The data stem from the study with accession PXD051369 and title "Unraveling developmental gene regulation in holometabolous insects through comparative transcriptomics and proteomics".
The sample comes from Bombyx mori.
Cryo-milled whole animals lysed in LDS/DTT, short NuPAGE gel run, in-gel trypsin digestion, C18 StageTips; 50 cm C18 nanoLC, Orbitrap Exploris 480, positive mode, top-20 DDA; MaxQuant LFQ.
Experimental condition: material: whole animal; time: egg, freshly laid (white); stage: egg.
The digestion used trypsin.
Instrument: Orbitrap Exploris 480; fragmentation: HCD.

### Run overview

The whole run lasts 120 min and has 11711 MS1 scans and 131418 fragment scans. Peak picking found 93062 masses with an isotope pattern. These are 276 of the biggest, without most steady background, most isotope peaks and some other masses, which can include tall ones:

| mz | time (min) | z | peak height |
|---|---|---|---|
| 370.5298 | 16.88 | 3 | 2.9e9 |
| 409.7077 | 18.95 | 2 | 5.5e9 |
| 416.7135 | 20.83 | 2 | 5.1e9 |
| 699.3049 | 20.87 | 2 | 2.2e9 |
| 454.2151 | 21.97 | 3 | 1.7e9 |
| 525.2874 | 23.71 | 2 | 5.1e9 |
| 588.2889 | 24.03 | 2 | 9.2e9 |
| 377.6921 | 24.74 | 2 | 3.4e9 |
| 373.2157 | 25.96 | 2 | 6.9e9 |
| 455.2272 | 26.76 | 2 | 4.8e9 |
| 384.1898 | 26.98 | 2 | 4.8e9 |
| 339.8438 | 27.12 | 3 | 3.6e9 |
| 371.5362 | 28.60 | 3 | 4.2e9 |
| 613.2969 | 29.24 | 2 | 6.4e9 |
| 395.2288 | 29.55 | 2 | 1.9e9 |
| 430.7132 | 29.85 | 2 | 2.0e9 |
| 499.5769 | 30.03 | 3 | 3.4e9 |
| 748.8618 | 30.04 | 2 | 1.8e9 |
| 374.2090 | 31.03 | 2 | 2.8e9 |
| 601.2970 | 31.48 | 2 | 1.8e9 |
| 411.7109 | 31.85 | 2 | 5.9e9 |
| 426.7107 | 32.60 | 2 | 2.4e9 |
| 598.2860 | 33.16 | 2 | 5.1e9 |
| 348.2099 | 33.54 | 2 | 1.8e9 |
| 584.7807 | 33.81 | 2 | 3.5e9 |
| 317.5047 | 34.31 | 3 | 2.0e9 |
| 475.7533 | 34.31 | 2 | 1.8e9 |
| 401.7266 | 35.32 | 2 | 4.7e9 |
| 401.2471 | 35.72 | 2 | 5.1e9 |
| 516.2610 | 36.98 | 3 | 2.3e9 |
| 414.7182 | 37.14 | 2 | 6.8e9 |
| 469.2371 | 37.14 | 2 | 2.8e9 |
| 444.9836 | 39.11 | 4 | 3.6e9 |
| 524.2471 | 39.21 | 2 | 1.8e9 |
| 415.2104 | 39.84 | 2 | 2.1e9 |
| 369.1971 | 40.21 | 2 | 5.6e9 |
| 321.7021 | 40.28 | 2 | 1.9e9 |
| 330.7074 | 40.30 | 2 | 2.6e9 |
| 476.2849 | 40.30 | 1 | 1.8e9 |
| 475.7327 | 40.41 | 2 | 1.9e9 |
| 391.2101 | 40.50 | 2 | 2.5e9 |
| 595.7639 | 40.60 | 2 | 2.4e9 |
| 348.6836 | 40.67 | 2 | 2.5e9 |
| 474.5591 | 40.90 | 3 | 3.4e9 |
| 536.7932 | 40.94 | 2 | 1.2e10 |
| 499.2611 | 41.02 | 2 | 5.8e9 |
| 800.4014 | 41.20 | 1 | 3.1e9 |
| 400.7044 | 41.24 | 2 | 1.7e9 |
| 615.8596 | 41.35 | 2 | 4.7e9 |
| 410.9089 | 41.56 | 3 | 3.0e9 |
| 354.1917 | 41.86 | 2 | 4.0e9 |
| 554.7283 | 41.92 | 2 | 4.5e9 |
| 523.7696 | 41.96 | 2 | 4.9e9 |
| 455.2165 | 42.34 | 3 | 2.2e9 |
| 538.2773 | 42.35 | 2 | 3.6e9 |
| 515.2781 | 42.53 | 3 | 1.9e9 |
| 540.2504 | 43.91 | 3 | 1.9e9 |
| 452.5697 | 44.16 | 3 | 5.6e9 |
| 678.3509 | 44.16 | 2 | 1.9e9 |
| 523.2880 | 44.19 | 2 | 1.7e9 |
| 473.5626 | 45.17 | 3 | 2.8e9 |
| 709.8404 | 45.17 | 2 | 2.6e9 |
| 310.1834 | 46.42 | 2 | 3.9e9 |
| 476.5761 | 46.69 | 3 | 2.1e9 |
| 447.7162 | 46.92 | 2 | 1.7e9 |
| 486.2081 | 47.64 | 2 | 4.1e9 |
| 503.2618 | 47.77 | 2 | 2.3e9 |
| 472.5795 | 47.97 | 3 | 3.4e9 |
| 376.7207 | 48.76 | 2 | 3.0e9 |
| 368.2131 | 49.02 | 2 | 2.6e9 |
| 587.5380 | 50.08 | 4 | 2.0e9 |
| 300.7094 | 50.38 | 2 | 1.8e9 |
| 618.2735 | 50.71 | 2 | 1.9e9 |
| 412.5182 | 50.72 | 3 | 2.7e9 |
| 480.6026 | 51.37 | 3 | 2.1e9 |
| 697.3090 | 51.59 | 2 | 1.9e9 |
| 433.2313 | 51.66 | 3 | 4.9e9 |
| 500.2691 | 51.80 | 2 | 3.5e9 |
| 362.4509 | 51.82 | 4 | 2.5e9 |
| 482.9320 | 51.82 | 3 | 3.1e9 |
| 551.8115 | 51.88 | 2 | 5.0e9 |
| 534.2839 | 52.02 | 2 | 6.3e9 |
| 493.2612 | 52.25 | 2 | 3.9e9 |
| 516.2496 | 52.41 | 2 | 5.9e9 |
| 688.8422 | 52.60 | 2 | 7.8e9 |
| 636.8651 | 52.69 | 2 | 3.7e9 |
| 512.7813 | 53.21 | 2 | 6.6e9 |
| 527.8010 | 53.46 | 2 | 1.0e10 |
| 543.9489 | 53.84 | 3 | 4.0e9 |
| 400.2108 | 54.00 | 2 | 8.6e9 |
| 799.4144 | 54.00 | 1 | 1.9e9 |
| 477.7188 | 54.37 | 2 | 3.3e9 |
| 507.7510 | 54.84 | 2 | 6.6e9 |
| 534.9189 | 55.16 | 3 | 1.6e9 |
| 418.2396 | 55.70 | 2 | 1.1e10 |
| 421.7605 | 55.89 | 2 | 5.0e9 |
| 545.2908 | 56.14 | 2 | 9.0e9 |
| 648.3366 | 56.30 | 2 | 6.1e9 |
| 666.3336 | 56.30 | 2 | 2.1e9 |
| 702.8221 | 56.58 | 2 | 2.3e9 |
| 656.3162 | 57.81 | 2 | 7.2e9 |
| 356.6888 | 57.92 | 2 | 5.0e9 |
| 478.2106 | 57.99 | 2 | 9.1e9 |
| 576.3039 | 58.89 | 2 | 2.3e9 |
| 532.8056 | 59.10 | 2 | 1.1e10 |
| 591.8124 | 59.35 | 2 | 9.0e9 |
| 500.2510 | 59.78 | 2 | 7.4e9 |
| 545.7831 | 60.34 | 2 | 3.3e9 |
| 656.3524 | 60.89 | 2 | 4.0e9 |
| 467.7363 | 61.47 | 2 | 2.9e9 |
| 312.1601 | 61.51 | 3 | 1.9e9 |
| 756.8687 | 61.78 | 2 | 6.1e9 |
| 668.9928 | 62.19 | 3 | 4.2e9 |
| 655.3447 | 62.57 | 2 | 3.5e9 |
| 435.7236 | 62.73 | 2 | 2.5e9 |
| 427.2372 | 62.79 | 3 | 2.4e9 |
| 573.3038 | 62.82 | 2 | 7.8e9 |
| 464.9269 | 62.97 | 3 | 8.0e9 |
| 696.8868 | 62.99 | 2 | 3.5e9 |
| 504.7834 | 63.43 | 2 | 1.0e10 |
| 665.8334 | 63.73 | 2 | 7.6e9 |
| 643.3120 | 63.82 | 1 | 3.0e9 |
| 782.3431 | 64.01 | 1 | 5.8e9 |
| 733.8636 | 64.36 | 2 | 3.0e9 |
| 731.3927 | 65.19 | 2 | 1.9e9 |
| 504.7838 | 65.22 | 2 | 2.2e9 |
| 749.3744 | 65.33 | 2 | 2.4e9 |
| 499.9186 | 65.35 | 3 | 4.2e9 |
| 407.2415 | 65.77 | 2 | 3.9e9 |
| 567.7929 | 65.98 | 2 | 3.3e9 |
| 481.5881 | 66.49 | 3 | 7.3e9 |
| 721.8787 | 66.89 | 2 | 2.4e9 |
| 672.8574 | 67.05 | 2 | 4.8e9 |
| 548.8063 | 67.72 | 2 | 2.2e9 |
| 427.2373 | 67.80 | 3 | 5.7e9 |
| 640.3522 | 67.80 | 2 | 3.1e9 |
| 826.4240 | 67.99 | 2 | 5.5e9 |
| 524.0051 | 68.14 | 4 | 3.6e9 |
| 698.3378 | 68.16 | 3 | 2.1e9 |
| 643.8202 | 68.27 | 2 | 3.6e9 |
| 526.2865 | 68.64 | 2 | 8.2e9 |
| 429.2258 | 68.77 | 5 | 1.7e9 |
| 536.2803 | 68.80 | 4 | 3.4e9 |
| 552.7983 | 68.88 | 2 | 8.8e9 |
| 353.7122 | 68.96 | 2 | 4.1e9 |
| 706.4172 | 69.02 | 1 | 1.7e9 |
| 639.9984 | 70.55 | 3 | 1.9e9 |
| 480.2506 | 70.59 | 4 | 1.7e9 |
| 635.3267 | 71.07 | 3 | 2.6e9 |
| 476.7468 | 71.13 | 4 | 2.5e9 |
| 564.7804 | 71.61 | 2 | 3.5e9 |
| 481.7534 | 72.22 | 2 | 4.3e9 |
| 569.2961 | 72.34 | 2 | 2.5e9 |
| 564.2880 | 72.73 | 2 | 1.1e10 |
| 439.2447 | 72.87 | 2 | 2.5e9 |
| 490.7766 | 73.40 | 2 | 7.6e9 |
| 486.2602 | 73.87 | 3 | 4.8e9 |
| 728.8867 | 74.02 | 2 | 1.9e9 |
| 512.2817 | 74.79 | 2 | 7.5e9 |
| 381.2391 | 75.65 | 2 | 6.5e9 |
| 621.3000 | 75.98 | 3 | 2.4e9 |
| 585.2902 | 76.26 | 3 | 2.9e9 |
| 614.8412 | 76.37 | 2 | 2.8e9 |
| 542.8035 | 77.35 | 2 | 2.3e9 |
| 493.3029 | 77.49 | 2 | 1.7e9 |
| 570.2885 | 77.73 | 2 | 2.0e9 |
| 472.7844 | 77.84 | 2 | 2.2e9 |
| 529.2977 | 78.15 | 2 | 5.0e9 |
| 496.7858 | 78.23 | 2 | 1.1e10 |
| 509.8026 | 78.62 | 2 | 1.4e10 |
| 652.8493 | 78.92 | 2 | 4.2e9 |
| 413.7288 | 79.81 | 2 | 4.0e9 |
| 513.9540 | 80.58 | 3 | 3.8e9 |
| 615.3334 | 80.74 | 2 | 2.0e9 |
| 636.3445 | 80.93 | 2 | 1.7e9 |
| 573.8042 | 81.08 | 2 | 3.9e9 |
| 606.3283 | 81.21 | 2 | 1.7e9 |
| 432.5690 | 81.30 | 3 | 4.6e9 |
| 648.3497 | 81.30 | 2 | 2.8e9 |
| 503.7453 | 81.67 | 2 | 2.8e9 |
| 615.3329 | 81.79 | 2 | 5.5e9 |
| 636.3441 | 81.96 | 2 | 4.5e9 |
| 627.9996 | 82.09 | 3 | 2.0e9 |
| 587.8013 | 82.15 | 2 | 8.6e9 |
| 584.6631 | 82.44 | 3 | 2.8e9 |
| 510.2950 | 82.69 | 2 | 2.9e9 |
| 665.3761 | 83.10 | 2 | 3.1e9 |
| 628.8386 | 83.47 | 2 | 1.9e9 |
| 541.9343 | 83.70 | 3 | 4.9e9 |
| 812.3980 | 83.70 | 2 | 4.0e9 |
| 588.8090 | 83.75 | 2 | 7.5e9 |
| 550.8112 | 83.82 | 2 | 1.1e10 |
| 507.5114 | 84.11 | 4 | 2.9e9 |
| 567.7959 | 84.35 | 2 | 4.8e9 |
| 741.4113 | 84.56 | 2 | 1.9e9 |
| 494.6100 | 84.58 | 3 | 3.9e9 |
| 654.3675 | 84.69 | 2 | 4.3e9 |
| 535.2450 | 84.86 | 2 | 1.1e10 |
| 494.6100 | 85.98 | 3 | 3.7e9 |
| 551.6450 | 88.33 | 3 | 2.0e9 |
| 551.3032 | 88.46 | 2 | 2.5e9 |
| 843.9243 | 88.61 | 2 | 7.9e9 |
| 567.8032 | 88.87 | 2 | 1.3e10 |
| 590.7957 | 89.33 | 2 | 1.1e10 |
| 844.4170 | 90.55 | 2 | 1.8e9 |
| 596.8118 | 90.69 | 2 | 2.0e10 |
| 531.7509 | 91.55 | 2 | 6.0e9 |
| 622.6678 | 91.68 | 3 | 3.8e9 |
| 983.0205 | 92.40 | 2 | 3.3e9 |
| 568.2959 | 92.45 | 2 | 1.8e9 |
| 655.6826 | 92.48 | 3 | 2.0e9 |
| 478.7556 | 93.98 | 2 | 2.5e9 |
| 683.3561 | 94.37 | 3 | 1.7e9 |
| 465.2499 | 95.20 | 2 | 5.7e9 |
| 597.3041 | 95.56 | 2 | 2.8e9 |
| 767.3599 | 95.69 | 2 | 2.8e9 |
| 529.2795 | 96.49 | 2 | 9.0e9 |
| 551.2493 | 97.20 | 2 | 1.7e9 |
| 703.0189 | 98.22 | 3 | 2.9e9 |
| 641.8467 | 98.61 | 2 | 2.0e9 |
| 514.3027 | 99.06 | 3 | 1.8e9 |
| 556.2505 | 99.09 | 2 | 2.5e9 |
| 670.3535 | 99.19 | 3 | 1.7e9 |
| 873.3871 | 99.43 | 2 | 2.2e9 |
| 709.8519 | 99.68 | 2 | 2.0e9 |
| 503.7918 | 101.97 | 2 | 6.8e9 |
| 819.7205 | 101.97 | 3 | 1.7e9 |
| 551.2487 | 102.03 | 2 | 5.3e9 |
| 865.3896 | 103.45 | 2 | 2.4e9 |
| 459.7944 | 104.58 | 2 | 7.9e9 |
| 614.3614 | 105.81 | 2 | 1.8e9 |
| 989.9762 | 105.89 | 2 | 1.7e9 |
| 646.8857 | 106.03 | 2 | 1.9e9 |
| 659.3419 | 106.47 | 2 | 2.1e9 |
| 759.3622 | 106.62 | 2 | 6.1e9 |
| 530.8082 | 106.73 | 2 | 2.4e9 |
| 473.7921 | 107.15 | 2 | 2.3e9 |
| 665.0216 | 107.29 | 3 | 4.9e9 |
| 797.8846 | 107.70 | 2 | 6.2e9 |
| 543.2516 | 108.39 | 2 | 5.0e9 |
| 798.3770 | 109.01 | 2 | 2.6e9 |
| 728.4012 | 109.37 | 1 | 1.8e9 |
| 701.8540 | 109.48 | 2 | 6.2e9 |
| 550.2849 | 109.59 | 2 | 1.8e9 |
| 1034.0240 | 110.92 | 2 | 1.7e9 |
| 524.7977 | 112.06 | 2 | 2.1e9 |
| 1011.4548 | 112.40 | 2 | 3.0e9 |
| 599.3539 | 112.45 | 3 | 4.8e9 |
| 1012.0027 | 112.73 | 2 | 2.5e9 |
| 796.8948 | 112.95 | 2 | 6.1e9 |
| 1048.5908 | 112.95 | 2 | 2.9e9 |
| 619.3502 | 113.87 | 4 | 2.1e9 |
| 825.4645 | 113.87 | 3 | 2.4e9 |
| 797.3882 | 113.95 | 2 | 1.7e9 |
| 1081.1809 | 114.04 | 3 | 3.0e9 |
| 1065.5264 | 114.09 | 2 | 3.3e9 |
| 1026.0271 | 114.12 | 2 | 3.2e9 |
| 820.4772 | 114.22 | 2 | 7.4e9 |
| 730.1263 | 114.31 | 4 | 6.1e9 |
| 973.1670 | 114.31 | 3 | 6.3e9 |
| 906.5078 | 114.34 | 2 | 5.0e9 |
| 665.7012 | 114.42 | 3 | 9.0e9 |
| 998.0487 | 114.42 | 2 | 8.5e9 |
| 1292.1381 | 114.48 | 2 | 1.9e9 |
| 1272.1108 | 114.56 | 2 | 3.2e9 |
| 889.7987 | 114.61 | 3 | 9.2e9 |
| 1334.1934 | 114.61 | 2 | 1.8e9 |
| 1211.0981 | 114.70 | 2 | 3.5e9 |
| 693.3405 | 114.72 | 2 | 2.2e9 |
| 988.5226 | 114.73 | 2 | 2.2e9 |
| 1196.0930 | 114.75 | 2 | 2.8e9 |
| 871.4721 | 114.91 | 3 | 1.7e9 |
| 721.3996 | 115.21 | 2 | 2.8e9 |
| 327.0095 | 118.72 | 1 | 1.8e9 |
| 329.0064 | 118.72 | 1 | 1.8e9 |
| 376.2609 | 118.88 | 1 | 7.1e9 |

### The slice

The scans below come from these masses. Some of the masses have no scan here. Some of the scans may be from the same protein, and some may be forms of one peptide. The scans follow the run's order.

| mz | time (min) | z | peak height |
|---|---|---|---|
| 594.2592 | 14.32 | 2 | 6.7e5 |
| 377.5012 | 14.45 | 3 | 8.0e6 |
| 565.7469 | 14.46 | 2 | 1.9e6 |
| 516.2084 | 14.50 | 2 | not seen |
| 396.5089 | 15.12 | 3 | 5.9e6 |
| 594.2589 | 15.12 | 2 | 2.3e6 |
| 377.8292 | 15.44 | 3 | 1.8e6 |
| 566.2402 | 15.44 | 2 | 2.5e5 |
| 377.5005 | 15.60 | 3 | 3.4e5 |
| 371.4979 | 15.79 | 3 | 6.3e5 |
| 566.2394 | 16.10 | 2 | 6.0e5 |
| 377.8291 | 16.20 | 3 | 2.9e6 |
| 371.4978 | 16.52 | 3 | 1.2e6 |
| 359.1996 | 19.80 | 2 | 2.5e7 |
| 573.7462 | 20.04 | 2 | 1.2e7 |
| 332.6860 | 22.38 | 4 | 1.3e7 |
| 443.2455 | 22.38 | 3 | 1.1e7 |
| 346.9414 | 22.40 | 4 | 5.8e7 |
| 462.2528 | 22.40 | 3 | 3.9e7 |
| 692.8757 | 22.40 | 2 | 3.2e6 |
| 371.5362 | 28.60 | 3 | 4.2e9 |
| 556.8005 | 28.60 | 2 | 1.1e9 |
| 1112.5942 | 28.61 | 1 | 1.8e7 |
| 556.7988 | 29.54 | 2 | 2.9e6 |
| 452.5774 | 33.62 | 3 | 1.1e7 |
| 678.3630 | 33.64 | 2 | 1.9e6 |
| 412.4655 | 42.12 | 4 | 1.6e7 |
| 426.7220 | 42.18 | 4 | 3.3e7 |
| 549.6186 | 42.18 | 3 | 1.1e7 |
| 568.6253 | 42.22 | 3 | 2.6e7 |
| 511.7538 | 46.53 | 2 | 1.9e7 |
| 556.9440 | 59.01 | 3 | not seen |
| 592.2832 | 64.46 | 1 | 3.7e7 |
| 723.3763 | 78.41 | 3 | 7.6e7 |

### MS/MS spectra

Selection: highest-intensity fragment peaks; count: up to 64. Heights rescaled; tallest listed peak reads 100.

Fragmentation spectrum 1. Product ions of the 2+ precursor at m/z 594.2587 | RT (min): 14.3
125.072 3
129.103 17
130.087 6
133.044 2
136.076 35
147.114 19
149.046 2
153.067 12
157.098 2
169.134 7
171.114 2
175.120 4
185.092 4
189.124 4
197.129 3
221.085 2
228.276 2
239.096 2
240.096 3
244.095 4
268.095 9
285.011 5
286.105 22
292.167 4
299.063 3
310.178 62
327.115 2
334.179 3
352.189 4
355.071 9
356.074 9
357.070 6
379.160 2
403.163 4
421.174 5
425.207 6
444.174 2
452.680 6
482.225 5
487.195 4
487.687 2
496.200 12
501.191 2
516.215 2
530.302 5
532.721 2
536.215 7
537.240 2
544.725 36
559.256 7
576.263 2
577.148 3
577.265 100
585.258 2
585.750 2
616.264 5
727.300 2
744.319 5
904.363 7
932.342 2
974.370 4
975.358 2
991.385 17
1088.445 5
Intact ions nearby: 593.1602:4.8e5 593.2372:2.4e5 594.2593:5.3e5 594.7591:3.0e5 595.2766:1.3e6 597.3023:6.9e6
Marked peaks: 544.725 y8 2+ | 991.385 y7 | 496.200 y7 2+ | 536.215 y8-NH3 2+ | 169.134 a2 | 904.363 y6 | 452.680 y6 2+ | 616.264 y4 | 744.319 y5 | 1088.445 y8 | 175.120 y1 | 487.195 y7-H2O 2+ | 974.370 y7-NH3 | 197.129 b2 | 487.687 y7-NH3 2+ | 444.174 y6-NH3 2+ | 133.044 immonium C(cam) | 585.750 precursor-NH3 2+ | 727.300 y5-NH3 | 585.258 precursor-H2O 2+
Ranking:
- VPSC[Carbamidomethyl]QSH[Carbamidomethyl]C[Carbamidomethyl]R, leaning, 75%

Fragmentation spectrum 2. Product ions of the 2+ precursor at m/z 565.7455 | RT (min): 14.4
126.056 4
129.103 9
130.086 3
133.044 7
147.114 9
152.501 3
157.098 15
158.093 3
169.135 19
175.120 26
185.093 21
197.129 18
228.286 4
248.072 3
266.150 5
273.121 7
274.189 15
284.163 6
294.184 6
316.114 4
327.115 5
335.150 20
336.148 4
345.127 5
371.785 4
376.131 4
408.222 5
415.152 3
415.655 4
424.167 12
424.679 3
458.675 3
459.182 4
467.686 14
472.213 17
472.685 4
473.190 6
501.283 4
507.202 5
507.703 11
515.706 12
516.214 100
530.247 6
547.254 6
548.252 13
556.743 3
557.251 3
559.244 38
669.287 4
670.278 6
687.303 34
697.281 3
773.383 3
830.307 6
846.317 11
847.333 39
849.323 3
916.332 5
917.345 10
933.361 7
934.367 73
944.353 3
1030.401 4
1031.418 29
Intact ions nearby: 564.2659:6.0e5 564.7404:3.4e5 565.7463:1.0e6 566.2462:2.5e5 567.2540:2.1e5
Marked peaks: 516.214 y8 2+ | 934.367 y7 | 847.333 y6 | 559.244 y4 | 687.303 y5 | 1031.418 y8 | 175.120 y1 | 185.093 internal-PS | 335.150 y2 | 169.135 a2 | 197.129 b2 | 472.213 y3 | 157.098 internal-PS-CO | 467.686 y7 2+ | 424.167 y6 2+ | 507.703 y8-NH3 2+ | 917.345 y7-NH3 | 133.044 immonium C(cam) | 830.307 y6-NH3 | 284.163 b3 | 670.278 y5-NH3 | 507.202 y8-H2O 2+ | 266.150 b3-H2O | 327.115 internal-PSC[Carbamidomethyl]-H2O | 345.127 internal-PSC[Carbamidomethyl] | 669.287 y5-H2O | 415.655 y6-NH3 2+ | 376.131 internal-SC[Carbamidomethyl]Q | 248.072 internal-SC[Carbamidomethyl] | 158.093 y1-NH3 | 458.675 y7-H2O 2+ | 556.743 precursor-H2O 2+ | 697.281 internal-PSC[Carbamidomethyl]QSH
Ranking:
- VPSC[Carbamidomethyl]QSHC[Carbamidomethyl]R, fairly confident, 90%

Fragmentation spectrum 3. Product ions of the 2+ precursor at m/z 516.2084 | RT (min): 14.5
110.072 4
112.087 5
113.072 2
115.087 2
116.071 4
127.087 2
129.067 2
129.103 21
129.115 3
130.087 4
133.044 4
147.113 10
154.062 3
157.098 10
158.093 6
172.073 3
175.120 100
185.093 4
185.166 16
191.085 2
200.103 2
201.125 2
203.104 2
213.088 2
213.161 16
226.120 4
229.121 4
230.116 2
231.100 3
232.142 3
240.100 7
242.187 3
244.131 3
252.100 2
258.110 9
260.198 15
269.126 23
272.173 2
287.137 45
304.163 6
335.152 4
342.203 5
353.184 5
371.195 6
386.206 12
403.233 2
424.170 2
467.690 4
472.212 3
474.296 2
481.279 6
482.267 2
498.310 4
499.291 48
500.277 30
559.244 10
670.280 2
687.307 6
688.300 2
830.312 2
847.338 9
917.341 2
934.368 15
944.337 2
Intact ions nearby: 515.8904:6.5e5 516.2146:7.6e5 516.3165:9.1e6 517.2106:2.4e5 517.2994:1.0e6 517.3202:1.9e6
Against scan 2, this peptide measures about 99.07 Da lighter. Recurring here: scan 2's y2, y3, y4, y5, y6, y6 2+, y7 and y7 2+. Shifted by that mass: scan 2's b3 to 185.093 (b2 here).
Marked peaks: 175.120 y1 | 934.368 y7 | 559.244 y4 | 157.098 a2 | 847.338 y6 | 687.307 y5 | 158.093 y1-NH3 | 112.087 immonium R-NH3 | 133.044 immonium C(cam) | 110.072 immonium H | 185.093 b2 | 335.152 y2 | 467.690 y7 2+ | 472.212 y3 | 129.115 immonium R | 917.341 y7-NH3 | 670.280 y5-NH3 | 424.170 y6 2+ | 830.312 y6-NH3
Ranking:
- PSC[Carbamidomethyl]QSHC[Carbamidomethyl]R, fairly confident, 90%

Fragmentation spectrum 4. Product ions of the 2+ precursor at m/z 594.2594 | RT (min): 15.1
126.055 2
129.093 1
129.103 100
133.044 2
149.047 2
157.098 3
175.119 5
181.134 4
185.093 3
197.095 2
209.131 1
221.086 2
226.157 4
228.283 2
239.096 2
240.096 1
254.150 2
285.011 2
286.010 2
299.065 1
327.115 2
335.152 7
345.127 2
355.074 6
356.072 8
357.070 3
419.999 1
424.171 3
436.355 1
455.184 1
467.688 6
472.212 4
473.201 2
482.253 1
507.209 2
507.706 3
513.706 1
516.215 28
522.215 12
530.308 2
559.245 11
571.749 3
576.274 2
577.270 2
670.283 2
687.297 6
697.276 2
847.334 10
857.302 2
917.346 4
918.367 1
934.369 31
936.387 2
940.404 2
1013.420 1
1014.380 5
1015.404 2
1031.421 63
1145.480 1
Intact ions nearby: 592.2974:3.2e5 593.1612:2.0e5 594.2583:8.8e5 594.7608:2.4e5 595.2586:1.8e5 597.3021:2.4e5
Relative to scan 2, this peptide measures about 57.03 Da heavier. Recurring here: that scan's y4, y5, y6, y6 2+, y7, y7 2+, y8 and y8 2+. Shifted by that mass: scan 2's b2 to 254.150.
Marked peaks: 129.103 a1 | 1031.421 y8 | 934.369 y7 | 516.215 y8 2+ | 559.245 y4 | 847.334 y6 | 335.152 y2 | 467.688 y7 2+ | 687.297 y5 | 175.119 y1 | 226.157 a2 | 472.212 y3 | 917.346 y7-NH3 | 157.098 b1 | 507.706 y8-NH3 2+ | 185.093 internal-PS | 424.171 y6 2+ | 670.283 y5-NH3 | 133.044 immonium C(cam) | 327.115 internal-PSC[Carbamidomethyl]-H2O | 345.127 internal-PSC[Carbamidomethyl] | 254.150 b2 | 697.276 internal-PSC[Carbamidomethyl]QSH | 1013.420 y8-H2O | 455.184 y3-NH3
Ranking:
- [Carbamidomethyl]-VPSC[Carbamidomethyl]QSHC[Carbamidomethyl]R, fairly confident, 90%

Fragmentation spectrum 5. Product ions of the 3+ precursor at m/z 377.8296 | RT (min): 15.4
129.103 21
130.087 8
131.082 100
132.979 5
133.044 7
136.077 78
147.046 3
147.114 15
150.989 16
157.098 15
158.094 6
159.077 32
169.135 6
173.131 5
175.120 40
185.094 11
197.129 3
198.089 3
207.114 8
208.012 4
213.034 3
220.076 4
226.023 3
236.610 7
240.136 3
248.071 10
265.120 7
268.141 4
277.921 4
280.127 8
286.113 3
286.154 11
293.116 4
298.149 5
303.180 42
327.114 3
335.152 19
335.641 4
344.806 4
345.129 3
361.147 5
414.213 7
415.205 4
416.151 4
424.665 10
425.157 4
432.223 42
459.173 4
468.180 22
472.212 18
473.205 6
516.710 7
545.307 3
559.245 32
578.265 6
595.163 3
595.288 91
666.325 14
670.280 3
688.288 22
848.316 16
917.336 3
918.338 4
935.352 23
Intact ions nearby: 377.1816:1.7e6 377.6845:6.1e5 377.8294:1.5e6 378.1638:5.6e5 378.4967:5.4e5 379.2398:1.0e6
Relative to scan 2, the neutral mass is about 0.99 Da heavier. The peaks in common include that scan's b2, y1, y2, y3 and y4. Moved by the same mass, divided by the ion's charge: that scan's y5 to 688.288, y6 to 848.316, y6 2+ to 424.665, y7 to 935.352, y7 2+ to 468.180.
Marked peaks: 175.120 y1 | 559.245 y4 | 935.352 y7 | 468.180 y7 2+ | 688.288 y5 | 335.152 y2 | 472.212 y3 | 848.316 y6 | 424.665 y6 2+ | 280.127 y4 2+ | 516.710 y8 2+ | 236.610 y3 2+ | 133.044 immonium C(cam) | 158.094 y1-NH3 | 169.135 a2 | 459.173 y7-H2O 2+ | 416.151 y6-NH3 2+ | 335.641 y5-H2O 2+ | 344.806 y8 3+ | 917.336 y7-H2O | 197.129 b2 | 670.280 y5-H2O
Ranking:
- VPSC[Carbamidomethyl]Q[Deamidated]SHC[Carbamidomethyl]R, confident, 99%

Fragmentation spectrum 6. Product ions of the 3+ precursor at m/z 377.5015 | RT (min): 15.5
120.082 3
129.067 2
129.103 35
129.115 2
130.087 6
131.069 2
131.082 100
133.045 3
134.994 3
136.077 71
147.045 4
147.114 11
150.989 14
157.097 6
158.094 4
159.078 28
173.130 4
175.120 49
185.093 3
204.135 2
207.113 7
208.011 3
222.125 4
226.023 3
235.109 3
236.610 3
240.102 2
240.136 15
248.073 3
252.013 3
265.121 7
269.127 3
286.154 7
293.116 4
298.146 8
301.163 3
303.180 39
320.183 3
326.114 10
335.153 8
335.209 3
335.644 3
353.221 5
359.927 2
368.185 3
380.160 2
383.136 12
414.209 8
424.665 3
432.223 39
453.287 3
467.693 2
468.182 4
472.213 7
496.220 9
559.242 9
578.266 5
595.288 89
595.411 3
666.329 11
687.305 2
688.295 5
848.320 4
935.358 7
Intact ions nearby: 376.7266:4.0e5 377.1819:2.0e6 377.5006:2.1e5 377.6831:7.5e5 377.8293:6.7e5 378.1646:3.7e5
Same neutral mass as scan 2, at another charge. The peaks in common include that scan's y1, y2, y3, y4, y5 and y7 2+.
Marked peaks: 175.120 y1 | 559.242 y4 | 335.153 y2 | 472.213 y3 | 158.094 y1-NH3 | 133.045 immonium C(cam) | 335.644 y5-NH3 2+ | 236.610 y3 2+ | 129.115 immonium R | 467.693 y7 2+ | 687.305 y5
Ranking:
- VPSC[Carbamidomethyl]QSHC[Carbamidomethyl]R, fairly confident, 90%

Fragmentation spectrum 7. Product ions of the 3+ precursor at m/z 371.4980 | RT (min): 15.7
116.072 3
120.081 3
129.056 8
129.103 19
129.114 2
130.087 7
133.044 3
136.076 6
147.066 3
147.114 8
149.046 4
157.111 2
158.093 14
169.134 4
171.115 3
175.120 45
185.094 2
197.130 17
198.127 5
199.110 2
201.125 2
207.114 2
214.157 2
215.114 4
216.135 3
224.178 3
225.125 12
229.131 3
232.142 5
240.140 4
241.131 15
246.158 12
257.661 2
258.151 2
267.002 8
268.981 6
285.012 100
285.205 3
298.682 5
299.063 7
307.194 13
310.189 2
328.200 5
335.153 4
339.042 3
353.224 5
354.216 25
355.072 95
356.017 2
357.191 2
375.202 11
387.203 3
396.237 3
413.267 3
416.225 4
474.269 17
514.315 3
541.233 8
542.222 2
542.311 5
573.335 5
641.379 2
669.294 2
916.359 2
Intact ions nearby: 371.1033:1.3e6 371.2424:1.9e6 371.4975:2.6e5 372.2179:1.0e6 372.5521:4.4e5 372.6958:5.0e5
Against scan 2, this peptide measures about 18.00 Da lighter. Recurring here: that scan's b2, y1 and y2. Shifted by that mass: that scan's y4 to 541.233, y5 to 669.294, y7 to 916.359.
Marked peaks: 175.120 y1 | 197.130 b2 | 158.093 y1-NH3 | 541.233 y4 | 335.153 y2 | 169.134 a2 | 133.044 immonium C(cam) | 157.111 y1-H2O | 916.359 y7 | 129.114 immonium R | 669.294 y5
Ranking:
- VPSC[Carbamidomethyl]QS[Dehydrated]HC[Carbamidomethyl]R, leaning, 65%
- VPS[Dehydrated]C[Carbamidomethyl]QSHC[Carbamidomethyl]R, doubtful, 20%
Too few site-determining ions to place the modification firmly.

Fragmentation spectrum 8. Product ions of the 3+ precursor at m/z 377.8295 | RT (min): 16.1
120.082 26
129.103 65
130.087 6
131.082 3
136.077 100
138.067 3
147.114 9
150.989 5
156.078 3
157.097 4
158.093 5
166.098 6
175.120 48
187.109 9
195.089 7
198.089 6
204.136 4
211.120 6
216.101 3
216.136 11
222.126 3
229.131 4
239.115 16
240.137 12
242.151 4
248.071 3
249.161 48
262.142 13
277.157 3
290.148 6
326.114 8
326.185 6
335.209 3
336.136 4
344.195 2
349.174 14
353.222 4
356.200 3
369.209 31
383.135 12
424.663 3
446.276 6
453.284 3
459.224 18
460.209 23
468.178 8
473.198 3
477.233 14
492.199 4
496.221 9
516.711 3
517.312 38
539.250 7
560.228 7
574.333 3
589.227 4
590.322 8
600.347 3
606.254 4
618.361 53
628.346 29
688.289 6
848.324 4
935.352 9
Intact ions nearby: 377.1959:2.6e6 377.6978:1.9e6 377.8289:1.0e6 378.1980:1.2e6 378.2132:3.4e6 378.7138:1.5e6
Same neutral mass and time as scan 5, whose y5, y6, y6 2+, y7, y7 2+ and y8 2+ recur. So this is probably the same peptide, though this scan can't settle it alone.
Marked peaks: none made
Ranking: unknown

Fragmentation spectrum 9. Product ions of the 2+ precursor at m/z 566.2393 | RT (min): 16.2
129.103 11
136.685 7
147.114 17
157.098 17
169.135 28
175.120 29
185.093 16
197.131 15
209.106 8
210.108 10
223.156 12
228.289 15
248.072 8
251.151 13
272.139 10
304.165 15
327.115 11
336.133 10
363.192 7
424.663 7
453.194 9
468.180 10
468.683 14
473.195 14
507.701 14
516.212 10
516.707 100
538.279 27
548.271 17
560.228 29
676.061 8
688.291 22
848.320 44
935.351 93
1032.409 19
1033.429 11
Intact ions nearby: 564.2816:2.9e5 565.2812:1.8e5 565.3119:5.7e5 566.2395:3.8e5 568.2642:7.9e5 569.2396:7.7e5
The same neutral mass as scan 5, in a different charge state. Shared peaks include scan 5's b2, y1, y5, y6, y6 2+, y7, y7 2+ and y8 2+.
Marked peaks: 516.707 y8 2+ | 935.351 y7 | 848.320 y6 | 175.120 y1 | 169.135 a2 | 688.291 y5 | 1032.409 y8 | 157.098 internal-PS-CO | 185.093 internal-PS | 197.131 b2 | 507.701 y8-H2O 2+ | 336.133 y5-NH3 2+ | 468.180 y7 2+ | 248.072 internal-SC[Carbamidomethyl] | 424.663 y6 2+
Ranking:
- VPSC[Carbamidomethyl]Q[Deamidated]SHC[Carbamidomethyl]R, tentative, 60%
- VPSC[Carbamidomethyl]QSHC[Carbamidomethyl]R[Deamidated], doubtful, 5%
Too few site-determining ions to place the modification firmly.

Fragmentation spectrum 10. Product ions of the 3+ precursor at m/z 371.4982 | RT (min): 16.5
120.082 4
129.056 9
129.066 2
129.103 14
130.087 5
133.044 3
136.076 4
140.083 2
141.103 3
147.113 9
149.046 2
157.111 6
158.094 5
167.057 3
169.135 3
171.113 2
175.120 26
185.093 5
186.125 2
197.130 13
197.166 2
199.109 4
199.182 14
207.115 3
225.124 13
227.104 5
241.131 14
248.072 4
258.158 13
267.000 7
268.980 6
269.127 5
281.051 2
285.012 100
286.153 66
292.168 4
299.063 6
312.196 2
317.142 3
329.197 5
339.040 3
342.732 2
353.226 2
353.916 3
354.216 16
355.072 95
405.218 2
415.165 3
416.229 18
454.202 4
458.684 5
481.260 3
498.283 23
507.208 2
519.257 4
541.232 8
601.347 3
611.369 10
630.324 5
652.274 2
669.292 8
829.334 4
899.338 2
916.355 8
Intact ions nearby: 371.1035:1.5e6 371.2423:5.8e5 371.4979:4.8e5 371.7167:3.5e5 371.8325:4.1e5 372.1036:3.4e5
Marked peaks: none made
Ranking: none found

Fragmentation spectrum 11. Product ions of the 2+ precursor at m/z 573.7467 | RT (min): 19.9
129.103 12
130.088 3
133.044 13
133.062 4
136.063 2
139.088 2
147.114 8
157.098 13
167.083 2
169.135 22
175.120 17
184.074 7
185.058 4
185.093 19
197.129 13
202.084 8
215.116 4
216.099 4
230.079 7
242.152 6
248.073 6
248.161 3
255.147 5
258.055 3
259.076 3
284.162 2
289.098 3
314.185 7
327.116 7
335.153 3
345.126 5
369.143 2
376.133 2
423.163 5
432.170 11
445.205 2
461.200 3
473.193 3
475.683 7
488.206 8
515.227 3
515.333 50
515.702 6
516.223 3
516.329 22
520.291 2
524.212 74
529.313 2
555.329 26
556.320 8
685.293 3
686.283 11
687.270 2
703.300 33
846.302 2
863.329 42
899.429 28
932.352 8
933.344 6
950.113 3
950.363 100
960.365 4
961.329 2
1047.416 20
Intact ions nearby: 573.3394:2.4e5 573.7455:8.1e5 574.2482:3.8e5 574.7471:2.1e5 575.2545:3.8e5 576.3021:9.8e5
Relative to scan 6, the neutral mass is about 16.00 Da heavier. Recurring here: scan 6's y1 and y2. Shifted by that mass, divided by the ion's charge: scan 6's y3 to 488.206, y5 to 703.300, y7 2+ to 475.683.
Marked peaks: 950.363 y7 | 524.212 y8 2+ | 863.329 y6 | 703.300 y5 | 169.135 a2 | 1047.416 y8 | 185.093 internal-PS | 175.120 y1 | 157.098 internal-PS-CO | 197.129 b2 | 133.044 immonium C(cam) | 432.170 y6 2+ | 488.206 y3 | 932.352 y7-H2O | 475.683 y7 2+ | 327.116 internal-PSC[Carbamidomethyl]-H2O | 933.344 y7-NH3 | 515.702 y8-NH3 2+ | 248.073 internal-SC[Carbamidomethyl] | 345.126 internal-PSC[Carbamidomethyl] | 423.163 y6-H2O 2+ | 216.099 internal-QS | 289.098 internal-C[Carbamidomethyl]Q | 335.153 y2 | 685.293 y5-H2O | 284.162 b3 | 167.083 internal-PS-H2O | 846.302 y6-NH3 | 376.133 internal-SC[Carbamidomethyl]Q
Ranking:
- VPSC[Carbamidomethyl]QSH[Oxidation]C[Carbamidomethyl]R, fairly confident, 90%

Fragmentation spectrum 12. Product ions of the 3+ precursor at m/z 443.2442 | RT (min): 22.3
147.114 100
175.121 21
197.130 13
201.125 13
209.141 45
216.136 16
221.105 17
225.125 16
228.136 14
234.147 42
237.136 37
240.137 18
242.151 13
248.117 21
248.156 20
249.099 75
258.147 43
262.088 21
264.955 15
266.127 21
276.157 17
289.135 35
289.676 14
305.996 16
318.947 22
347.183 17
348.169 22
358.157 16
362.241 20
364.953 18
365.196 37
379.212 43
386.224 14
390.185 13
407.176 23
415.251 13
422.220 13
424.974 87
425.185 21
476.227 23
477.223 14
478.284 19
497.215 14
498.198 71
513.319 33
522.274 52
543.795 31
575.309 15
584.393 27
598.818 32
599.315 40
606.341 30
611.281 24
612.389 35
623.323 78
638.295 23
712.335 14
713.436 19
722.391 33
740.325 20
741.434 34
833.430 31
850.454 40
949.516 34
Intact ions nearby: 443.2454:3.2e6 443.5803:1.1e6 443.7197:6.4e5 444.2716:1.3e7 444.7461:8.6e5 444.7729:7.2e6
Marked peaks: 147.114 y1 | 623.323 y5 | 522.274 y4 | 379.212 b3 | 234.147 y2 | 599.315 y10-NH3 2+ | 850.454 y7 | 365.196 internal-QHV | 949.516 y8 | 722.391 y6 | 598.818 y10-H2O 2+ | 833.430 y7-NH3 | 543.795 y9 2+ | 606.341 b5 | 362.241 y3 | 478.284 b4 | 225.125 b2-NH3 | 216.136 y2-H2O | 242.151 b2 | 390.185 internal-TC[Carbamidomethyl]K
Ranking:
- IQHVQVTC[Carbamidomethyl]KSK, confident, 99%

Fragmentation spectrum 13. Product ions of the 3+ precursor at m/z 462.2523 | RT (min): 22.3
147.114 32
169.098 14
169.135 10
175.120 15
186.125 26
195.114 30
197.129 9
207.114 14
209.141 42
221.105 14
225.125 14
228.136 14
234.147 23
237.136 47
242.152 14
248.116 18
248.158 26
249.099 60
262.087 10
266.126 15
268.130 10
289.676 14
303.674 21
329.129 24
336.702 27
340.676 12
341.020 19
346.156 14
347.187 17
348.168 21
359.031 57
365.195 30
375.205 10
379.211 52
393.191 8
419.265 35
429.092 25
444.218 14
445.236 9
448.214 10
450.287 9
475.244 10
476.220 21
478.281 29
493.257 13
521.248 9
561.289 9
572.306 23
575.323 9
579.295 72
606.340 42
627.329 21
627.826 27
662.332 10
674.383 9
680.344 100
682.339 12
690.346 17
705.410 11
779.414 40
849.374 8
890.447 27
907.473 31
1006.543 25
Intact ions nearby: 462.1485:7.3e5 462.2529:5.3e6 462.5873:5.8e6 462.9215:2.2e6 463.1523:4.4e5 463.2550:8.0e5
Against scan 12, this peptide measures about 57.02 Da heavier. Shared peaks include that scan's b2, b3, b4, b5, y1 and y2. Shifted by that mass: scan 12's y3 to 419.265, y4 to 579.295, y5 to 680.344, y6 to 779.414, y7 to 907.473.
Marked peaks: 680.344 y5 | 579.295 y4 | 379.211 b3 | 237.136 internal-HV | 209.141 internal-HV-CO | 606.340 b5 | 779.414 y6 | 419.265 y3 | 147.114 y1 | 907.473 y7 | 365.195 internal-QHV | 478.281 b4 | 890.447 y7-NH3 | 627.826 y10-NH3 2+ | 1006.543 y8 | 572.306 y9 2+ | 234.147 y2 | 303.674 b5 2+ | 627.329 y10-H2O 2+ | 266.126 internal-QH | 225.125 b2-NH3 | 242.152 b2 | 346.156 internal-C[Carbamidomethyl]K[Carbamidomethyl] | 228.136 internal-VQ | 493.257 internal-QHVQ | 340.676 y5 2+ | 705.410 b6 | 262.087 internal-TC[Carbamidomethyl] | 662.332 y5-H2O | 450.287 a4 | 561.289 y4-H2O | 445.236 y7-H2O 2+
Ranking:
- IQHVQVTC[Carbamidomethyl]K[Carbamidomethyl]SK, fairly confident, 90%

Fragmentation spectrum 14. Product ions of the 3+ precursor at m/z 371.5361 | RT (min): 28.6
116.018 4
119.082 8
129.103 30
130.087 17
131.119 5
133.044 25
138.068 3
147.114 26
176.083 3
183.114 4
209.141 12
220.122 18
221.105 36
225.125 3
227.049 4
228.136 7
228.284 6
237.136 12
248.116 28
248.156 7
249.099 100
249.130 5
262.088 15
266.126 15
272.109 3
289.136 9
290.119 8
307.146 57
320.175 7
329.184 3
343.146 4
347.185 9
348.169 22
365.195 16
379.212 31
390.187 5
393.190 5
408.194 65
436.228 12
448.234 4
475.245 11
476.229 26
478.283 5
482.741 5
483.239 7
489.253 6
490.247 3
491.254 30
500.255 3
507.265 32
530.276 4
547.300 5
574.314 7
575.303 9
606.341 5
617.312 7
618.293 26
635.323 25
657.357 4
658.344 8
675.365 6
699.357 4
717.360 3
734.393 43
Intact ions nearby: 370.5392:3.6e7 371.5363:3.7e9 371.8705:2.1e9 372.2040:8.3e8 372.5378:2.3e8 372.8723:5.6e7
Against scan 12, the neutral mass is about 215.12 Da lighter. Recurring here: scan 12's b3, b4, b5 and y1. Moved by the same mass: that scan's y4 to 307.146 (y2 here), y5 to 408.194 (y3 here), y6 to 507.265 (y4 here), y7 to 635.323 (y5 here), y8 to 734.393 (y6 here).
Marked peaks: 408.194 y3 | 307.146 y2 | 734.393 y6 | 507.265 y4 | 379.212 b3 | 491.254 y8-H2O 2+ | 129.103 y1-H2O | 147.114 y1 | 618.293 y5-NH3 | 635.323 y5 | 133.044 immonium C(cam) | 130.087 y1-NH3 | 365.195 internal-QHV | 266.126 internal-QH | 262.088 internal-TC[Carbamidomethyl] | 436.228 y7 2+ | 209.141 internal-HV-CO | 237.136 internal-HV | 289.136 y2-H2O | 290.119 y2-NH3 | 228.136 internal-VQ | 617.312 y5-H2O | 489.253 y4-H2O | 606.341 b5 | 478.283 b4 | 390.187 y3-H2O | 329.184 internal-QVT | 717.360 y6-NH3 | 225.125 b2-NH3 | 500.255 y8 2+
Ranking:
- IQHVQVTC[Carbamidomethyl]K, confident, 99%

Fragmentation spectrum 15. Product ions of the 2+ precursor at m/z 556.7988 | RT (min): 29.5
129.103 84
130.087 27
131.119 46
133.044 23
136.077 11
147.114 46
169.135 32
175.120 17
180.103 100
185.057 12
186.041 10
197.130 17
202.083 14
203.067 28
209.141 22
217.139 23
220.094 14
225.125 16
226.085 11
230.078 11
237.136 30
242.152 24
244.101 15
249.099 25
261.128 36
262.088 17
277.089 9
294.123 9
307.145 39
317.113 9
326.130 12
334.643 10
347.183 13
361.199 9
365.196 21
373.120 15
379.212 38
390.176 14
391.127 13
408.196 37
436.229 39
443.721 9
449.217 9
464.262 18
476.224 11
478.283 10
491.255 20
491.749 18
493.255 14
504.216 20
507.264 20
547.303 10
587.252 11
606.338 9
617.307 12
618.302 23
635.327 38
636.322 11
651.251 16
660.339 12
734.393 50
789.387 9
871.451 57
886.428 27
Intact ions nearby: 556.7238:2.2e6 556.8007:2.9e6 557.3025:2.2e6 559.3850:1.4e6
Same neutral mass as scan 14, in a different charge state. Recurring here: scan 14's b5, y1, y2, y3, y4, y5, y6 and y7 2+.
Marked peaks: 129.103 y1-H2O | 871.451 y7 | 734.393 y6 | 147.114 y1 | 307.145 y2 | 436.229 y7 2+ | 635.327 y5 | 379.212 b3 | 408.196 y3 | 130.087 y1-NH3 | 242.152 b2 | 133.044 immonium C(cam) | 618.302 y5-NH3 | 365.196 internal-QHV | 491.255 y8-H2O 2+ | 507.264 y4 | 464.262 internal-HVQV | 491.749 y8-NH3 2+ | 225.125 b2-NH3 | 493.255 internal-QHVQ | 617.307 y5-H2O | 478.283 b4 | 606.338 b5 | 361.199 b3-H2O
Ranking:
- IQHVQVTC[Carbamidomethyl]K, confident, 99%

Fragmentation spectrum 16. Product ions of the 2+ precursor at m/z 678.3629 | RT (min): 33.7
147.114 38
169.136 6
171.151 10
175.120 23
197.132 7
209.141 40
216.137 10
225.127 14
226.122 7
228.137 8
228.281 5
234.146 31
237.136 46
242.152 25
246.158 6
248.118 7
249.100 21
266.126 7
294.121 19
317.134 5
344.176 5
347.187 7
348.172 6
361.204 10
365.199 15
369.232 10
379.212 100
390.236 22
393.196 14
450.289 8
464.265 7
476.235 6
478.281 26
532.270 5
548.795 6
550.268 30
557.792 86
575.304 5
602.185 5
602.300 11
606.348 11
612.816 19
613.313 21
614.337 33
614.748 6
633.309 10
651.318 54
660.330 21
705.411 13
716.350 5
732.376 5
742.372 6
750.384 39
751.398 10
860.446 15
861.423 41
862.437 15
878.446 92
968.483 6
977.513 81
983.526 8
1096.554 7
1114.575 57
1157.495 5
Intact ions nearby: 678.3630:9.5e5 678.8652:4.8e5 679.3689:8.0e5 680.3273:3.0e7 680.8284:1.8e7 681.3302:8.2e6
Relative to scan 12, the neutral mass is about 28.00 Da heavier. Shared peaks include scan 12's b2, b3, b4, b5, y1 and y2. Moved by the same mass: scan 12's y3 to 390.236, y4 to 550.268, y5 to 651.318, y6 to 750.384, y7 to 878.446.
Marked peaks: 379.212 b3 | 878.446 y7 | 557.792 y9 2+ | 977.513 y8 | 1114.575 y9 | 651.318 y5 | 237.136 internal-HV | 861.423 y7-NH3 | 209.141 internal-HV-CO | 750.384 y6 | 147.114 y1 | 234.146 y2 | 550.268 y4 | 478.281 b4 | 242.152 b2 | 390.236 y3 | 613.313 y10-NH3 2+ | 612.816 y10-H2O 2+ | 860.446 y7-H2O | 365.199 internal-QHV | 225.127 b2-NH3 | 705.411 b6 | 606.348 b5 | 361.204 b3-H2O | 633.309 y5-H2O | 216.137 y2-H2O | 228.137 internal-VQ | 450.289 a4 | 1096.554 y9-H2O | 464.265 internal-HVQV | 266.126 internal-QH | 732.376 y6-H2O
Ranking:
- IQHVQVTC[Carbamidomethyl]K[Formyl]SK, fairly confident, 90%

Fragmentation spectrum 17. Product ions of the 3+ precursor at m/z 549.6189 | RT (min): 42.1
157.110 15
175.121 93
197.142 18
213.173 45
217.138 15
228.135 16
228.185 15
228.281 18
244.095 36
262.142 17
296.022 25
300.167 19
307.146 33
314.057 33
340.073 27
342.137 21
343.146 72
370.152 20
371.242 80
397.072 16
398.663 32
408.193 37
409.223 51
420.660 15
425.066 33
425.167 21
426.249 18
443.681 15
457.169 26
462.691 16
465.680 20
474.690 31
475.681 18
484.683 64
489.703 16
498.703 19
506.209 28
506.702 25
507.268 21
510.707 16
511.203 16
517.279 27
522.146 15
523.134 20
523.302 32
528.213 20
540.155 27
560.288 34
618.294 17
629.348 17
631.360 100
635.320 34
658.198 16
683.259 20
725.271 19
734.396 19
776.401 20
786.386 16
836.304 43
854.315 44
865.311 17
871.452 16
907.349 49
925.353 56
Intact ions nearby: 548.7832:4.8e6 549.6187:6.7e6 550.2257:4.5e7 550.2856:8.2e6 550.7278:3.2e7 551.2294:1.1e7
Against scan 14, this peptide measures about 534.25 Da heavier. Shared peaks include scan 14's y2, y3, y4, y5 and y6.
Marked peaks: 408.193 y3 | 244.095 b3 | 635.320 y5 | 307.146 y2 | 507.268 y4 | 776.401 b7 | 734.396 y6 | 618.294 y5-NH3 | 871.452 y7
Ranking:
- AGDYKIQHVQVTC[Carbamidomethyl]K, fairly confident, 90%

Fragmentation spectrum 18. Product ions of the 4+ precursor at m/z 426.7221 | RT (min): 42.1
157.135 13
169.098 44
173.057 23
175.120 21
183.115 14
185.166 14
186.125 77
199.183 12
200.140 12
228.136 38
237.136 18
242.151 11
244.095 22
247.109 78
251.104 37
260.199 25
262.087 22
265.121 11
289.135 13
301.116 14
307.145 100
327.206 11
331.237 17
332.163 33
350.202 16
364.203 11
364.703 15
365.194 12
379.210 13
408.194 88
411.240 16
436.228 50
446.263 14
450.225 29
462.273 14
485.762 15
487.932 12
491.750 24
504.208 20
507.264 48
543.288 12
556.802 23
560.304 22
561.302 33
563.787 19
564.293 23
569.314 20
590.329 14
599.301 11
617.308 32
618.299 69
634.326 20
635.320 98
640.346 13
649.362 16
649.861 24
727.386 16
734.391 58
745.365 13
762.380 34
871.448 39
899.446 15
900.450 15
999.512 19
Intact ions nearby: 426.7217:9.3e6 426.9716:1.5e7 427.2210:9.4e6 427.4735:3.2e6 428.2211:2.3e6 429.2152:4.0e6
Compared with scan 17, this peptide measures about 57.02 Da heavier. The peaks in common include that scan's b3, y2, y3, y4, y5, y6 and y7.
Marked peaks: 307.145 y2 | 635.320 y5 | 408.194 y3 | 618.299 y5-NH3 | 734.391 y6 | 436.228 y7 2+ | 507.264 y4 | 871.448 y7 | 228.136 internal-VQ | 617.308 y5-H2O | 491.750 y8-NH3 2+ | 649.861 y10 2+ iso1 | 556.802 y9 2+ | 173.057 internal-GD | 262.087 internal-TC[Carbamidomethyl] | 244.095 b3 | 999.512 y8 | 237.136 internal-HV | 649.362 y10 2+ | 462.273 internal-YK[Carbamidomethyl]I | 379.210 internal-IQH | 640.346 y10-H2O 2+ | 289.135 y2-H2O | 365.194 internal-QHV | 200.140 internal-VQ-CO | 327.206 internal-VQV | 242.151 internal-IQ | 599.301 b10 2+
Ranking:
- AGDYK[Carbamidomethyl]IQHVQVTC[Carbamidomethyl]K, leaning, 80%
- [Carbamidomethyl]-AGDYKIQHVQVTC[Carbamidomethyl]K, doubtful, 5%
Too few site-determining ions to place the modification firmly.

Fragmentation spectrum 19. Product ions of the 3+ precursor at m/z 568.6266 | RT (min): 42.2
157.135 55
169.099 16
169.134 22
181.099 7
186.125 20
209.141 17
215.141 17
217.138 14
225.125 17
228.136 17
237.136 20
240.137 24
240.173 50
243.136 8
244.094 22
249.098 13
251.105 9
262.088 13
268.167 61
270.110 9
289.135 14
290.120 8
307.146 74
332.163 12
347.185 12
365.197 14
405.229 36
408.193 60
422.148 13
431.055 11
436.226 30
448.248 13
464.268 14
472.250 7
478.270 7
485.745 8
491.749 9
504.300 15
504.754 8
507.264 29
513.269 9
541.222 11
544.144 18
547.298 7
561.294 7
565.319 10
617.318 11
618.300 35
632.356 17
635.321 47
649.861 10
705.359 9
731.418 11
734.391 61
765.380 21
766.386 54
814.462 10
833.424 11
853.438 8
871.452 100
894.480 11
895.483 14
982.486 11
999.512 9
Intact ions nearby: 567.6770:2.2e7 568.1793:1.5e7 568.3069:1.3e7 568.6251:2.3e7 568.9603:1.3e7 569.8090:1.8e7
Against scan 17, this peptide measures about 57.02 Da heavier. The peaks in common include scan 17's b3, y2, y3, y4, y5, y6 and y7. Shifted by that mass: that scan's b7 to 833.424.
Marked peaks: 871.452 y7 | 307.146 y2 | 734.391 y6 | 408.193 y3 | 635.321 y5 | 618.300 y5-NH3 | 436.226 y7 2+ | 507.264 y4 | 244.094 b3 | 237.136 internal-HV | 209.141 internal-HV-CO | 228.136 internal-VQ | 365.197 internal-QHV | 464.268 internal-HVQV | 289.135 y2-H2O | 262.088 internal-TC[Carbamidomethyl] | 617.318 y5-H2O | 982.486 y8-NH3 | 833.424 b7 | 705.359 b6 | 491.749 y8-NH3 2+ | 999.512 y8 | 853.438 y7-H2O | 290.120 y2-NH3 | 485.745 b8 2+
Ranking:
- AGDYK[Carbamidomethyl]IQHVQVTC[Carbamidomethyl]K, leaning, 70%

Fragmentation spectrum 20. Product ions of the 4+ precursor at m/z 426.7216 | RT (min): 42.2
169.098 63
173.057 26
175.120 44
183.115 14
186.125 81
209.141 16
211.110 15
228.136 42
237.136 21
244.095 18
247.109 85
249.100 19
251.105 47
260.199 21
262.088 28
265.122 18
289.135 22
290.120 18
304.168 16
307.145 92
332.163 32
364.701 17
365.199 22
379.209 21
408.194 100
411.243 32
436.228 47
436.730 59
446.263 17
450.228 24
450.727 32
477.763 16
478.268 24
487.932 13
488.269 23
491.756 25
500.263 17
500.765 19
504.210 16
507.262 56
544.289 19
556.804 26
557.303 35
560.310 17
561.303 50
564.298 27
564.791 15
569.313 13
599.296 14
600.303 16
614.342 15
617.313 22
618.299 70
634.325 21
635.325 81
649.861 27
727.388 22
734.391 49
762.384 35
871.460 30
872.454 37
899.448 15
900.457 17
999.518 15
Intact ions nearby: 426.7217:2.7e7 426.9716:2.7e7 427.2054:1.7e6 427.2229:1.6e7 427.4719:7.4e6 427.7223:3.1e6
Relative to scan 17, this peptide measures about 57.02 Da heavier. The peaks in common include scan 17's b3, y2, y3, y4, y5, y6 and y7.
Marked peaks: 408.194 y3 | 307.145 y2 | 635.325 y5 | 618.299 y5-NH3 | 507.262 y4 | 734.391 y6 | 436.228 y7 2+ | 557.303 y9 2+ iso1 | 871.460 y7 | 556.804 y9 2+ | 289.135 y2-H2O | 617.313 y5-H2O | 365.199 internal-QHV | 379.209 internal-IQH | 500.765 y8 2+ iso1 | 244.095 b3 | 290.120 y2-NH3 | 500.263 y8 2+ | 999.518 y8 | 599.296 b10 2+
Ranking:
- AGDYK[Carbamidomethyl]IQHVQVTC[Carbamidomethyl]K, leaning, 65%

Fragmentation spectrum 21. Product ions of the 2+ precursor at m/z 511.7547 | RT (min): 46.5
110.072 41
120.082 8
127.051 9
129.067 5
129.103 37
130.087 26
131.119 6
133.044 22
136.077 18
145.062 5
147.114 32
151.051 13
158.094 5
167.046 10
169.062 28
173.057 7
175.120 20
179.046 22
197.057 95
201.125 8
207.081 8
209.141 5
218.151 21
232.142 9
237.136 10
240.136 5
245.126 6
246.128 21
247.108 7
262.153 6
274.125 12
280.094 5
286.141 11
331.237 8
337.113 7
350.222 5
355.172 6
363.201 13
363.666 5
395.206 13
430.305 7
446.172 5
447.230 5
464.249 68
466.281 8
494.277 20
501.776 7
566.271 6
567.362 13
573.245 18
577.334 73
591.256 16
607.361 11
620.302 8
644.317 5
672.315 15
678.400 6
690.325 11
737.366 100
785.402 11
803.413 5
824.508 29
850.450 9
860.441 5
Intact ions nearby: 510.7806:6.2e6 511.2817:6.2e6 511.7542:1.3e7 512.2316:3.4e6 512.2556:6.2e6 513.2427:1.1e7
Marked peaks: 737.366 y6 | 577.334 y5 | 464.249 y4 | 133.044 immonium C(cam) | 175.120 y1 | 363.201 y3 | 286.141 b3 | 850.450 y7 | 173.057 b2 | 245.126 y2-NH3 | 262.153 y2 | 446.172 b4 | 158.094 y1-NH3 | 145.062 a2
Ranking:
- GDIC[Carbamidomethyl]ITTSR, confident, 99%

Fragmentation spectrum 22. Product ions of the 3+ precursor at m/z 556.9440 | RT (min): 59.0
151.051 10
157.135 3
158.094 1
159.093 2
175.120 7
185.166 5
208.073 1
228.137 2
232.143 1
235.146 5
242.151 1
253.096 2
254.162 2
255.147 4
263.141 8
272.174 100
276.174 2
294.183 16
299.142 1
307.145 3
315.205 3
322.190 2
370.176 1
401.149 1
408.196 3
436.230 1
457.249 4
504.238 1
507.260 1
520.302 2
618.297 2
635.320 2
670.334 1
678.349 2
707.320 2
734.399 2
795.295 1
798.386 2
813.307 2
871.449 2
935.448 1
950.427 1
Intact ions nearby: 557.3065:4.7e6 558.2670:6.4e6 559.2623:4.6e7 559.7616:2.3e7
Marked peaks: 307.145 y2 | 408.196 y3 | 798.386 b7 | 618.297 y5-NH3 | 635.320 y5 | 871.449 y7 | 734.399 y6 | 507.260 y4 | 436.230 y7 2+ | 935.448 b8 | 670.334 b6
Ranking:
- AGDYKIQHVQVTC[Carbamidomethyl]K + a sodium ion in place of a proton (+21.982 Da) (site open), tentative, 40%

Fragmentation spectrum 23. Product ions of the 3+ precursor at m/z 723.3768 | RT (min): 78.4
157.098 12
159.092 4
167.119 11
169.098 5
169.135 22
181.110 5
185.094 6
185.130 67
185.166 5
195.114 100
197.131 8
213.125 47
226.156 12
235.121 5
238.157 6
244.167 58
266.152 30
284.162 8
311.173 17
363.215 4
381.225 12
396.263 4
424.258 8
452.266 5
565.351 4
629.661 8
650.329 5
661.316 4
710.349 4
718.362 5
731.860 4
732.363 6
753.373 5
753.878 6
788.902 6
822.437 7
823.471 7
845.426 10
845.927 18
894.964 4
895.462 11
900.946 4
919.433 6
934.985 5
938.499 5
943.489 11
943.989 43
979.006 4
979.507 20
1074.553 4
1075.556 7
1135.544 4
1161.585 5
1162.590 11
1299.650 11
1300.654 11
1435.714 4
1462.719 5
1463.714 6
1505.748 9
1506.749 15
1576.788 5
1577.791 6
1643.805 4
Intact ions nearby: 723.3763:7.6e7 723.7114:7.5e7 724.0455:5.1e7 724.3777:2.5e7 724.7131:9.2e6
Marked peaks: 845.927 y13 2+ | 895.462 y14 2+ | 1463.714 y11 | 732.363 y11 2+
Ranking:
- IQHVQVTC[Carbamidomethyl]KSK[Carbamidomethyl]LDHDFR, doubtful, 20%
- IQHVQVTC[Carbamidomethyl]KSKLDH[Carbamidomethyl]DFR, doubtful, 10%
Too few site-determining ions to place the modification firmly.

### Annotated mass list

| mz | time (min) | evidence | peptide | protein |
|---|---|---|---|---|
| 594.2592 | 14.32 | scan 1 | VPSC[Carbamidomethyl]QSH[Carbamidomethyl]C[Carbamidomethyl]R (uncertain) | VG, if the peptide is right |
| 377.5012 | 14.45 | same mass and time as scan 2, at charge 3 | VPSC[Carbamidomethyl]QSHC[Carbamidomethyl]R | VG |
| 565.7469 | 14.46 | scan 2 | VPSC[Carbamidomethyl]QSHC[Carbamidomethyl]R | VG |
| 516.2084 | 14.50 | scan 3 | PSC[Carbamidomethyl]QSHC[Carbamidomethyl]R | VG |
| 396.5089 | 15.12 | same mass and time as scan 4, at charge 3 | [Carbamidomethyl]-VPSC[Carbamidomethyl]QSHC[Carbamidomethyl]R | VG |
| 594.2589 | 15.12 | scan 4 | [Carbamidomethyl]-VPSC[Carbamidomethyl]QSHC[Carbamidomethyl]R | VG |
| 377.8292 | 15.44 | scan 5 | VPSC[Carbamidomethyl]Q[Deamidated]SHC[Carbamidomethyl]R | VG |
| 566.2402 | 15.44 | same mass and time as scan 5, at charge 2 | VPSC[Carbamidomethyl]Q[Deamidated]SHC[Carbamidomethyl]R | VG |
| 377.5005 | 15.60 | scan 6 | VPSC[Carbamidomethyl]QSHC[Carbamidomethyl]R | VG |
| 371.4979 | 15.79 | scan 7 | VPSC[Carbamidomethyl]QS[Dehydrated]HC[Carbamidomethyl]R (site uncertain) | VG |
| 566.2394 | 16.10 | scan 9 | VPSC[Carbamidomethyl]Q[Deamidated]SHC[Carbamidomethyl]R (uncertain) | VG, if the peptide is right |
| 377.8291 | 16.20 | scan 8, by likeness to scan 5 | VPSC[Carbamidomethyl]Q[Deamidated]SHC[Carbamidomethyl]R | VG |
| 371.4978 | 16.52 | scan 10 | unlabelled | - |
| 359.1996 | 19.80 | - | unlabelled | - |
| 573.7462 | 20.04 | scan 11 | VPSC[Carbamidomethyl]QSH[Oxidation]C[Carbamidomethyl]R | VG |
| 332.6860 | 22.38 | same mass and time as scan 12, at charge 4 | IQHVQVTC[Carbamidomethyl]KSK | VG |
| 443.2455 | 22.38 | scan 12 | IQHVQVTC[Carbamidomethyl]KSK | VG |
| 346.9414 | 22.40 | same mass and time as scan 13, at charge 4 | IQHVQVTC[Carbamidomethyl]K[Carbamidomethyl]SK | VG |
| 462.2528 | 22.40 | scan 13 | IQHVQVTC[Carbamidomethyl]K[Carbamidomethyl]SK | VG |
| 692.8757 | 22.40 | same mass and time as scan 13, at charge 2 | IQHVQVTC[Carbamidomethyl]K[Carbamidomethyl]SK | VG |
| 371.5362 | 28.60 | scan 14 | IQHVQVTC[Carbamidomethyl]K | VG |
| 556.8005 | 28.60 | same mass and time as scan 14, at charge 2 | IQHVQVTC[Carbamidomethyl]K | VG |
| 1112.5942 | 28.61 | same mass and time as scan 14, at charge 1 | IQHVQVTC[Carbamidomethyl]K | VG |
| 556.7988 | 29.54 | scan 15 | IQHVQVTC[Carbamidomethyl]K | VG |
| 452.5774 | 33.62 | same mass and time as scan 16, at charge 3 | IQHVQVTC[Carbamidomethyl]K[Formyl]SK | VG |
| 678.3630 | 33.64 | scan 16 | IQHVQVTC[Carbamidomethyl]K[Formyl]SK | VG |
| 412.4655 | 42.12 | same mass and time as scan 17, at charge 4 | AGDYKIQHVQVTC[Carbamidomethyl]K | VG |
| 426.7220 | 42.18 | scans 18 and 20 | AGDYK[Carbamidomethyl]IQHVQVTC[Carbamidomethyl]K (site uncertain) | VG |
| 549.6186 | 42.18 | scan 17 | AGDYKIQHVQVTC[Carbamidomethyl]K | VG |
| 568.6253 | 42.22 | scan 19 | AGDYK[Carbamidomethyl]IQHVQVTC[Carbamidomethyl]K (uncertain) | VG, if the peptide is right |
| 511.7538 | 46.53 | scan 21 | GDIC[Carbamidomethyl]ITTSR | VG |
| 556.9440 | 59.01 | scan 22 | AGDYKIQHVQVTC[Carbamidomethyl]K + a sodium ion in place of a proton (+21.982 Da) (site open) (only a guess) | VG, if the peptide is right |
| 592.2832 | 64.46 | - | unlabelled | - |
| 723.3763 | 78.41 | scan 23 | IQHVQVTC[Carbamidomethyl]KSK[Carbamidomethyl]LDHDFR (only a guess) | VG, if the peptide is right |

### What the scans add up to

- Scans 2, 3, 4, 5, 6, 7, 11, 12, 13, 14, 15, 16, 17, 18 and 21: 6 peptides of Vitellogenin (VG, Q27309). These scans cover residues 1712-1745 of its 1782 residues. Scans 1, 9, 19, 20, 22 and 23 may belong here too.